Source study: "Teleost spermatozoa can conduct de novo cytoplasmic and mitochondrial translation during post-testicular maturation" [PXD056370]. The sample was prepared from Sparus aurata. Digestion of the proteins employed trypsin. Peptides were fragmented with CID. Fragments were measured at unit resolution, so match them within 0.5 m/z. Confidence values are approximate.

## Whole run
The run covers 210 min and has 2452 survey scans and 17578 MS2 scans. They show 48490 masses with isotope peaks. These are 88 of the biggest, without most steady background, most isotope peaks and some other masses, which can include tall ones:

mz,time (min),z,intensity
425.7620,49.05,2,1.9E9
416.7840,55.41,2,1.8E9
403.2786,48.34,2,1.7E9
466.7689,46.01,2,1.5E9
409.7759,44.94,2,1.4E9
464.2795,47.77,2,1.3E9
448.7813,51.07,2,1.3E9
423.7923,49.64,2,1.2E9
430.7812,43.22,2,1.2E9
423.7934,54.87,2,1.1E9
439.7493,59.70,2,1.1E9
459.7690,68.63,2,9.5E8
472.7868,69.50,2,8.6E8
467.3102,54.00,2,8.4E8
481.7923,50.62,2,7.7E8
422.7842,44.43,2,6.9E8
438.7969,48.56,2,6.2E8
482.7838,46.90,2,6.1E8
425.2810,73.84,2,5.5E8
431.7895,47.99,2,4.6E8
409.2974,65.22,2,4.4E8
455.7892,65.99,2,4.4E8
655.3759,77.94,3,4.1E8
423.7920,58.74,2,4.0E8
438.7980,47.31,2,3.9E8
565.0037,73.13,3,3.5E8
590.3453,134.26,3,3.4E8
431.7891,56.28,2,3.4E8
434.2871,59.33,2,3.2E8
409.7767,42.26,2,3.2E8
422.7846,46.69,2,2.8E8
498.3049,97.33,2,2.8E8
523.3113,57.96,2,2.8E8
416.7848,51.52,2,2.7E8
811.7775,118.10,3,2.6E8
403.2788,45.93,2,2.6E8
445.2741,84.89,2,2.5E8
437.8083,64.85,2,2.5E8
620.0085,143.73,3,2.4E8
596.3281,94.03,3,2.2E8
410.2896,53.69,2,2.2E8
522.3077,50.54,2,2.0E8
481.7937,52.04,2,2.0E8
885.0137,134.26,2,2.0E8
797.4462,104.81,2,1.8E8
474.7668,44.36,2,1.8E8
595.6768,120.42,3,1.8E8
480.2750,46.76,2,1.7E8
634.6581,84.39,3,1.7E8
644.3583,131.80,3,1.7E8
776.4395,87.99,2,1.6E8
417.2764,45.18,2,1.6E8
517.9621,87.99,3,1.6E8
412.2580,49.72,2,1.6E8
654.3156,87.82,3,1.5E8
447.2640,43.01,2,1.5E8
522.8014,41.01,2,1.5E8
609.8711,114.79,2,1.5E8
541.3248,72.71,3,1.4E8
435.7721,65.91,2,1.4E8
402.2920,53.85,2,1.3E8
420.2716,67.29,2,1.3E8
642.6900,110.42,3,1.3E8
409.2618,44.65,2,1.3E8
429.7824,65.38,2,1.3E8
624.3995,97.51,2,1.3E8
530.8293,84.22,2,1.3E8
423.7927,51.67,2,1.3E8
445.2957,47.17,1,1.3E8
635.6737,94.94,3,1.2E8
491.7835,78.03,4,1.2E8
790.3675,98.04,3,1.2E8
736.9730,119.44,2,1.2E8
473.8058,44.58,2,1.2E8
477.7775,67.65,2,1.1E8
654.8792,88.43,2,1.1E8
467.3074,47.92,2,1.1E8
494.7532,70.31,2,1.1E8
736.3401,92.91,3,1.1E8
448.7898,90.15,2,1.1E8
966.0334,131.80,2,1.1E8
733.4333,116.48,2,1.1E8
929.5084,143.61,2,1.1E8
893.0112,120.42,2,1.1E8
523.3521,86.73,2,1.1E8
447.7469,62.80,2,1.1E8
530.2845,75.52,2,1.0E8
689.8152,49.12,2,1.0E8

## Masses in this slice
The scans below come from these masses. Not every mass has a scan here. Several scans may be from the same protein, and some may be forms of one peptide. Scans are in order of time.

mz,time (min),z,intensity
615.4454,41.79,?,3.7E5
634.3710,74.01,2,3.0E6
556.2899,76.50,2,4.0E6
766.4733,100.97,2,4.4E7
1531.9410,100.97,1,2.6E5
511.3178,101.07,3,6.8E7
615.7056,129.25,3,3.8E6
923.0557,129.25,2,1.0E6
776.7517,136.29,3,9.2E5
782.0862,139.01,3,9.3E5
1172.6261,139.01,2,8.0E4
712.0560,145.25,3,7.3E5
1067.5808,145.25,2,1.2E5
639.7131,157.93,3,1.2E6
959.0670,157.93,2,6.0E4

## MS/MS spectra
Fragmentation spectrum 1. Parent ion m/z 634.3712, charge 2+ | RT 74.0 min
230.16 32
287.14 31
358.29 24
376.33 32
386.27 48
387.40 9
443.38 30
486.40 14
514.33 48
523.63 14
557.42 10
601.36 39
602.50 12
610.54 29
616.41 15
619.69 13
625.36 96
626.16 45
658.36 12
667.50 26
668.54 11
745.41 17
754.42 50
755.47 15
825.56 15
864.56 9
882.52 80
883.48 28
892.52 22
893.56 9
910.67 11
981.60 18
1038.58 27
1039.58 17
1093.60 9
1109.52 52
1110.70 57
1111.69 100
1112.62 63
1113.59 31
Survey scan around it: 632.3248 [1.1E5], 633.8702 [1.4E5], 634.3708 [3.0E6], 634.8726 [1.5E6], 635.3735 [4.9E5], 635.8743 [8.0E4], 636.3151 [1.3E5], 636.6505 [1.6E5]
Assignment: [TMT6plex]-GVGASGSFK[TMT6plex]
Chance of being right: 0.99
From: H15 domain-containing protein (LOC115593594, A0A671TSE9)
Fragment assignments: 287.14 b1+ | 358.29 a2+ or y1-H2O+ | 376.33 y1+ | 386.27 b2+ | 387.40 b2+ iso1 | 443.38 b3+ | 486.40 a4+ | 514.33 b4+ | 601.36 b5+ | 602.50 b5+ iso1 | 610.54 y3+ | 625.36 precursor-H2O++ | 658.36 b6+ | 667.50 y4+ | 668.54 y4+ iso1 | 745.41 b7+ | 754.42 y5+ | 755.47 y5+ iso1 | 825.56 y6+ | 864.56 y7-H2O+ or a8+ | 882.52 y7+ | 883.48 y7+ iso1 | 892.52 b8+ | 893.56 b8+ iso1 | 981.60 y8+

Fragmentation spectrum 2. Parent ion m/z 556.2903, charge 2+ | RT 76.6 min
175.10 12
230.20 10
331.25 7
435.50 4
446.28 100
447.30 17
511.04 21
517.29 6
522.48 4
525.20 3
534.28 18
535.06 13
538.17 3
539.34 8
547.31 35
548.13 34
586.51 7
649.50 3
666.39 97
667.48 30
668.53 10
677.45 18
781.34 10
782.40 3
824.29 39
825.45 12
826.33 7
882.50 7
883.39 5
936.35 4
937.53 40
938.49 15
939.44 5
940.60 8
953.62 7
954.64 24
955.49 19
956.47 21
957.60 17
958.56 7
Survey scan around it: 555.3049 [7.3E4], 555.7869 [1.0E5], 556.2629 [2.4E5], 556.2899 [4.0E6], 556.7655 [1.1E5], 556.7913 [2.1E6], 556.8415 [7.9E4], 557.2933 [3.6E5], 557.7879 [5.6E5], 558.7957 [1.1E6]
Assignment: [TMT6plex]-TDAC[Carbamidomethyl]FIR
Chance of being right: 0.80
From: 26S proteasome regulatory subunit 7 (PSMC2, A0A671YF28), if the peptide is right
Fragment assignments: 175.10 y1+ | 331.25 b1+ | 435.50 y3+ | 446.28 b2+ | 447.30 b2+ iso1 | 517.29 b3+ | 547.31 precursor-H2O++ | 666.39 y5+ | 667.48 y5+ iso1 | 677.45 b4+ | 781.34 y6+ | 782.40 y6+ iso1 | 824.29 b5+ | 825.45 b5+ iso1 | 937.53 b6+ | 938.49 b6+ iso1

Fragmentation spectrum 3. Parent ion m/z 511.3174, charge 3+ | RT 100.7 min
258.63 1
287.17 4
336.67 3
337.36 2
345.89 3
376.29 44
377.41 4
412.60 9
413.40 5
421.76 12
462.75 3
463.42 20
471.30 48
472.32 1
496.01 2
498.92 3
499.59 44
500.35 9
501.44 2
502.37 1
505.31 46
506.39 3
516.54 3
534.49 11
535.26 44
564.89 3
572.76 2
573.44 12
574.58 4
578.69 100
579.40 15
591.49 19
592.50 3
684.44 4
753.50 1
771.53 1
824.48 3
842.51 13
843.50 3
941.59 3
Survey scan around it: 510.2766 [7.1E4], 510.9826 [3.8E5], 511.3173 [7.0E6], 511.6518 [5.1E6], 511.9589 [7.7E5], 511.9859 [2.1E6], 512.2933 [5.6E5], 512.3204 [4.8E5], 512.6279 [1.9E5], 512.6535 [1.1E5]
Assignment: [TMT6plex]-ELIVSAVGASK[TMT6plex]
Chance of being right: 0.99
From: H15 domain-containing protein (LOC115593594, A0A671TSE9)
Fragment assignments: 345.89 y5++ | 376.29 y1+ | 421.76 b6++ | 463.42 y2+ | 471.30 b7++ | 499.59 b8++ | 505.31 precursor-H2O+++ | 516.54 y3-H2O+ | 534.49 y3+ | 535.26 b9++ | 573.44 y4-H2O+ | 574.58 y4-H2O+ iso1 | 578.69 b10++ or y10-H2O++ | 591.49 y4+ | 592.50 y4+ iso1 | 684.44 b4+ | 771.53 b5+ | 824.48 b6-H2O+ | 842.51 b6+ | 843.50 b6+ iso1 | 941.59 b7+

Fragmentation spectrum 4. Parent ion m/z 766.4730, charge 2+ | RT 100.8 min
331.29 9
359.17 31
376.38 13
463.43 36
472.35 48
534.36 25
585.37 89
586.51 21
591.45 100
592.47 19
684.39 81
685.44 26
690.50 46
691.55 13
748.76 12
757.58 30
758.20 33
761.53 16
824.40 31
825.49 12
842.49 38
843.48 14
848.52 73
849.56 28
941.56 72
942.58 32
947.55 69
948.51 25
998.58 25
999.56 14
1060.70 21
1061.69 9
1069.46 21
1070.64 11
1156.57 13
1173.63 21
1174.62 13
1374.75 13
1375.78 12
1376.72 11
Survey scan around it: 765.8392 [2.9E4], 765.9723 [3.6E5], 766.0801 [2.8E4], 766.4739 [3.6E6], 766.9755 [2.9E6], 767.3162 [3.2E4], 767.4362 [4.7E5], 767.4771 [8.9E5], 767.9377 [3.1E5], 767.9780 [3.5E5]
The same neutral mass as scan 3, in a different charge state and at about the same time. Recurring here: scan 3's b4+, b6+, b7+, y1+, y2+, y3+ and y4+.
Assignment: [TMT6plex]-ELIVSAVGASK[TMT6plex]
Chance of being right: 0.99
From: H15 domain-containing protein (LOC115593594, A0A671TSE9)
Fragment assignments: 331.29 a1+ | 359.17 b1+ | 376.38 y1+ | 463.43 y2+ | 472.35 b2+ | 534.36 y3+ | 585.37 b3+ | 586.51 b3+ iso1 | 591.45 y4+ | 592.47 y4+ iso1 | 684.39 b4+ | 685.44 b4+ iso1 | 690.50 y5+ | 691.55 y5+ iso1 | 757.58 precursor-H2O++ | 761.53 y6+ | 824.40 b6-H2O+ | 825.49 b6-H2O+ iso1 | 842.49 b6+ | 843.48 b6+ iso1 | 848.52 y7+ | 849.56 y7+ iso1 | 941.56 b7+ | 942.58 b7+ iso1 | 947.55 y8+ | 948.51 y8+ iso1 | 998.58 b8+ | 999.56 b8+ iso1 | 1060.70 y9+ | 1061.69 y9+ iso1 | 1156.57 b10+ | 1173.63 y10+ | 1174.62 y10+ iso1

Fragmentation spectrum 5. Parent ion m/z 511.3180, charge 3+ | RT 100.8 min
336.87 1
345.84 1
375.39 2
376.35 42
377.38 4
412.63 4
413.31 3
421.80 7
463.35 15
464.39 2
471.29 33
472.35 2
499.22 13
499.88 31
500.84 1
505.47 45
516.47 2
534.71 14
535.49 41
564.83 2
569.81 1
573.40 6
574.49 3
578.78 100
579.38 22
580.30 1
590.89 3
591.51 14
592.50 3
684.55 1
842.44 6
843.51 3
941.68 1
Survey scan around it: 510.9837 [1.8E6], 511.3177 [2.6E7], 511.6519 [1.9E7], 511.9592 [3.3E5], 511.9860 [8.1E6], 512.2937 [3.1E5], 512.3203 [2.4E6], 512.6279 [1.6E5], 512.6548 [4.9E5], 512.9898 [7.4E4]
Same neutral mass as scan 4, at another charge and at about the same time. The peaks in common include that scan's b6+, b7+, y1+, y2+ and y4+.
Assignment: [TMT6plex]-ELIVSAVGASK[TMT6plex]
Chance of being right: 0.99
From: H15 domain-containing protein (LOC115593594, A0A671TSE9)
Fragment assignments: 376.35 y1+ | 421.80 b6++ | 463.35 y2+ | 464.39 y2+ iso1 | 471.29 b7++ | 499.88 b8++ | 505.47 precursor-H2O+++ | 535.49 b9++ | 573.40 y4-H2O+ | 578.78 b10++ | 591.51 y4+ | 592.50 y4+ iso1 | 842.44 b6+ | 843.51 b6+ iso1 | 941.68 b7+

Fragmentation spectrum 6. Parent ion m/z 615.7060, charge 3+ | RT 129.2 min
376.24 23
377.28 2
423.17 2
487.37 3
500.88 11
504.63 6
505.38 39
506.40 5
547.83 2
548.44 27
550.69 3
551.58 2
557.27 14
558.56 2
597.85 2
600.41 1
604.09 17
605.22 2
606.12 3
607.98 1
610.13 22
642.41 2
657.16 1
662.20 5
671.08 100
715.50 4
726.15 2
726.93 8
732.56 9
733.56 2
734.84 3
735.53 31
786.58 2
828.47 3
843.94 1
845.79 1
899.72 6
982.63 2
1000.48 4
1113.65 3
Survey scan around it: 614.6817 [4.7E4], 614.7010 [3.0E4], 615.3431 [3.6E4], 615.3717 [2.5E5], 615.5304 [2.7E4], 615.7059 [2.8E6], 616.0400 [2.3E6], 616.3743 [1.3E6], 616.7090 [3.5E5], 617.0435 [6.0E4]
Assignment: [TMT6plex]-GIEISGLTLNLEK[TMT6plex]
Chance of being right: 0.99
From: Dihydrolipoyl dehydrogenase (DLD, A0A671UEK6)
Fragment assignments: 376.24 y1+ | 377.28 y1+ iso1 | 487.37 y2-H2O+ | 500.88 b8++ | 505.38 y2+ | 506.40 y2+ iso1 | 548.44 b9-H2O++ | 557.27 b9++ | 610.13 precursor-H2O+++ | 642.41 b4+ | 671.08 b11++ | 732.56 y4+ | 733.56 y4+ iso1 | 735.53 b12++ | 828.47 y5-NH3+ | 899.72 b7+ | 982.63 b8-H2O+ | 1000.48 b8+ | 1113.65 b9+

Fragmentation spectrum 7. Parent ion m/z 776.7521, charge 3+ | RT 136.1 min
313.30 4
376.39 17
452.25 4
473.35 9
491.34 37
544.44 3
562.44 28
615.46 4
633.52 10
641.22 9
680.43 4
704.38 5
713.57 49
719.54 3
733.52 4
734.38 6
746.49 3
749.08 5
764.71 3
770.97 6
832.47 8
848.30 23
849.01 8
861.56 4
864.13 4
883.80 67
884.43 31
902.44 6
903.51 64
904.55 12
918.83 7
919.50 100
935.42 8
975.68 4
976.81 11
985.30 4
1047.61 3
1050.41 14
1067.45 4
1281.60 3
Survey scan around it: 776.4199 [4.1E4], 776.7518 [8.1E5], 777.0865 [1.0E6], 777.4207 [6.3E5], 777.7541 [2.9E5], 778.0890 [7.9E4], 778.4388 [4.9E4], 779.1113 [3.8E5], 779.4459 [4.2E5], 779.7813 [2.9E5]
Assignment: [TMT6plex]-ESDTGLAPPALWDLAADK[TMT6plex]
Chance of being right: 0.99
From: 26S proteasome regulatory subunit 7 (PSMC2, A0A671YF28)
Fragment assignments: 376.39 y1+ | 473.35 y2-H2O+ | 491.34 y2+ | 544.44 y3-H2O+ | 562.44 y3+ | 615.46 y4-H2O+ | 633.52 y4+ | 641.22 b11++ | 713.57 y11++ | 719.54 b5+ | 734.38 b12++ | 746.49 y5+ | 749.08 y12++ | 770.97 precursor-H2O+++ | 832.47 b6+ | 848.30 b14++ | 861.56 y6+ | 884.43 y15++ or b15++ | 903.51 b7+ | 904.55 b7+ iso1 | 919.50 b16++ | 976.81 y17-H2O++ or b17++ | 1047.61 y7+

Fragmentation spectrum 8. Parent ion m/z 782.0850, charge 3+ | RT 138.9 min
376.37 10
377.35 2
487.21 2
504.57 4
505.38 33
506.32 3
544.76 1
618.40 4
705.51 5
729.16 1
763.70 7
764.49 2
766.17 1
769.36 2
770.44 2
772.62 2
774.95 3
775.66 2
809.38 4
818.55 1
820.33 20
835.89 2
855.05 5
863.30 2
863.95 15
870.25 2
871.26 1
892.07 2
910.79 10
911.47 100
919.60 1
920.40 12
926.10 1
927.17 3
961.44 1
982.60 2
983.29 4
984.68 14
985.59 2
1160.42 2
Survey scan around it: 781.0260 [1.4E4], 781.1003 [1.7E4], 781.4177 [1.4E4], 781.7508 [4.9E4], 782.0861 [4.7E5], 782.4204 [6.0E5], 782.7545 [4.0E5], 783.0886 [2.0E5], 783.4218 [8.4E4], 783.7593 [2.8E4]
Assignment: [TMT6plex]-TDVTYPAGFMDVISIEK[TMT6plex]
Chance of being right: 0.90
From: 40S ribosomal protein S4 (RPS4Y2, A0A671VF40)
Fragment assignments: 376.37 y1+ | 377.35 y1+ iso1 | 505.38 y2+ | 506.32 y2+ iso1 | 705.51 y4+ | 809.38 b5+ | 820.33 b13++ | 855.05 b14-H2O++ | 863.95 b14++ | 911.47 b15-H2O++ | 920.40 b15++

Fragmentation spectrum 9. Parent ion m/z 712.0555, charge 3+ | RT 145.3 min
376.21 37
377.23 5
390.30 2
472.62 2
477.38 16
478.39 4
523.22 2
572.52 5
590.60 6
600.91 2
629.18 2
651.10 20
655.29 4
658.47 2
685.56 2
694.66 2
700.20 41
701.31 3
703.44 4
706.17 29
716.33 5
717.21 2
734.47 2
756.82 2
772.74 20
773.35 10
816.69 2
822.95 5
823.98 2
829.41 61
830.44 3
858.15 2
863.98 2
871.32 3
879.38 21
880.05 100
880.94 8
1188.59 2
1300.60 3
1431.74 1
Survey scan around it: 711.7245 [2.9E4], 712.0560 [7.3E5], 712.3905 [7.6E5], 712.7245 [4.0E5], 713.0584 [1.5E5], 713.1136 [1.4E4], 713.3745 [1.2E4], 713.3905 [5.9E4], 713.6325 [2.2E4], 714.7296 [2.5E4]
Assignment: [TMT6plex]-DWDALNENIMLLTK[TMT6plex]
Chance of being right: 0.99
From: Proteasome 26S subunit, non-ATPase 12 (PSMD12, A0A671ULZ7)
Fragment assignments: 376.21 y1+ | 377.23 y1+ iso1 | 477.38 y2+ | 478.39 y2+ iso1 | 572.52 y3-H2O+ | 590.60 y3+ | 651.10 b9++ | 685.56 y4-H2O+ | 703.44 y4+ | 706.17 precursor-H2O+++ | 716.33 b10++ | 772.74 b11++ | 829.41 b12++ | 880.05 b13++ | 1300.60 b9+ | 1431.74 b10+

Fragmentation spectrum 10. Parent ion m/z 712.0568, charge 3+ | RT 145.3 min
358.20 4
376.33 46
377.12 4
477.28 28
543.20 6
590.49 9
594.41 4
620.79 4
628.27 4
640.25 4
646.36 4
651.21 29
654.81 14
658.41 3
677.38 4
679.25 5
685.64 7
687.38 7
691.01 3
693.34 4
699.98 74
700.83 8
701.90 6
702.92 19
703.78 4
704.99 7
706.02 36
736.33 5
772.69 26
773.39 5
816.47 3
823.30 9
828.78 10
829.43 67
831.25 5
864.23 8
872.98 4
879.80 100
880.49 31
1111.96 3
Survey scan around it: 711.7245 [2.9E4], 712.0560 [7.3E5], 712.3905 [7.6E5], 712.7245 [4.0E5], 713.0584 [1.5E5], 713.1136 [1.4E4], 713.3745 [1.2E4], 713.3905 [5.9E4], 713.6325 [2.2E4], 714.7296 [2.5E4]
The same precursor as scan 9 and at about the same time. The peaks in common include scan 9's b9++, b11++, b12++, b13++, y1+, y2+ and y3+.
Assignment: [TMT6plex]-DWDALNENIMLLTK[TMT6plex]
Chance of being right: 0.90
From: Proteasome 26S subunit, non-ATPase 12 (PSMD12, A0A671ULZ7)
Fragment assignments: 376.33 y1+ | 477.28 y2+ | 590.49 y3+ | 594.41 b8++ | 628.27 b3-H2O+ | 646.36 b3+ | 651.21 b9++ | 685.64 y4-H2O+ | 706.02 precursor-H2O+++ | 772.69 b11++ | 816.47 y5-H2O+ | 829.43 b12++ | 879.80 b13++

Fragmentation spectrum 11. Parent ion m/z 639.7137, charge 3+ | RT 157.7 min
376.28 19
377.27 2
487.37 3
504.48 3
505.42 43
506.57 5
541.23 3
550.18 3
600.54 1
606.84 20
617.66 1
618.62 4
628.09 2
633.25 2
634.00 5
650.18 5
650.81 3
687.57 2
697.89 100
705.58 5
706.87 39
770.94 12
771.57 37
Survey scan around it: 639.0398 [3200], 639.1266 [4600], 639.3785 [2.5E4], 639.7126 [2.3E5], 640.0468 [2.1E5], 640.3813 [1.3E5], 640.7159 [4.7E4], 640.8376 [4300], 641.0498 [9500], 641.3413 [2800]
Assignment: [TMT6plex]-LQEAVESLLSLEK[TMT6plex]
Chance of being right: 0.99
From: Proteasome 26S subunit, non-ATPase 12 (PSMD12, A0A671ULZ7)
Fragment assignments: 376.28 y1+ | 377.27 y1+ iso1 | 487.37 y2-H2O+ | 505.42 y2+ | 506.57 y2+ iso1 | 606.84 b9++ | 618.62 y3+ | 634.00 precursor-H2O+++ | 705.58 y4+ | 706.87 b11++ | 771.57 b12++

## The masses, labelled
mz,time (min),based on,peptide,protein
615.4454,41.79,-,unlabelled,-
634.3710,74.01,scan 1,[TMT6plex]-GVGASGSFK[TMT6plex],H15 domain-containing protein (A0A671TSE9)
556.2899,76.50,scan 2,[TMT6plex]-TDAC[Carbamidomethyl]FIR (uncertain),"PSMC2, if the peptide is right"
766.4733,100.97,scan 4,[TMT6plex]-ELIVSAVGASK[TMT6plex],H15 domain-containing protein (A0A671TSE9)
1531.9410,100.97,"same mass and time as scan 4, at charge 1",[TMT6plex]-ELIVSAVGASK[TMT6plex],H15 domain-containing protein (A0A671TSE9)
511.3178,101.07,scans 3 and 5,[TMT6plex]-ELIVSAVGASK[TMT6plex],H15 domain-containing protein (A0A671TSE9)
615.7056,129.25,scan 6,[TMT6plex]-GIEISGLTLNLEK[TMT6plex],DLD
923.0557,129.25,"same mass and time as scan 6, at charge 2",[TMT6plex]-GIEISGLTLNLEK[TMT6plex],DLD
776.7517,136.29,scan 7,[TMT6plex]-ESDTGLAPPALWDLAADK[TMT6plex],PSMC2
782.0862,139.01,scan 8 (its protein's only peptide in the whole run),[TMT6plex]-TDVTYPAGFMDVISIEK[TMT6plex],RPS4Y2 (rests on one peptide)
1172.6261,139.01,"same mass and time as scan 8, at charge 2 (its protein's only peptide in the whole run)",[TMT6plex]-TDVTYPAGFMDVISIEK[TMT6plex],RPS4Y2 (rests on one peptide)
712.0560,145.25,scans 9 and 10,[TMT6plex]-DWDALNENIMLLTK[TMT6plex],PSMD12
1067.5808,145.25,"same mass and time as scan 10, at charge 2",[TMT6plex]-DWDALNENIMLLTK[TMT6plex],PSMD12
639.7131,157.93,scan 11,[TMT6plex]-LQEAVESLLSLEK[TMT6plex],PSMD12
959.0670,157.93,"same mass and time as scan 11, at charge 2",[TMT6plex]-LQEAVESLLSLEK[TMT6plex],PSMD12

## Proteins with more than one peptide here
- Scans 1, 3, 4 and 5: 2 peptides of H15 domain-containing protein (LOC115593594, A0A671TSE9). These scans cover residues 34-44 and 90-98 of its 173 residues.
- Scans 9, 10 and 11: 2 peptides of Proteasome 26S subunit, non-ATPase 12 (PSMD12, A0A671ULZ7). These scans cover residues 61-73 and 100-113 of its 469 residues.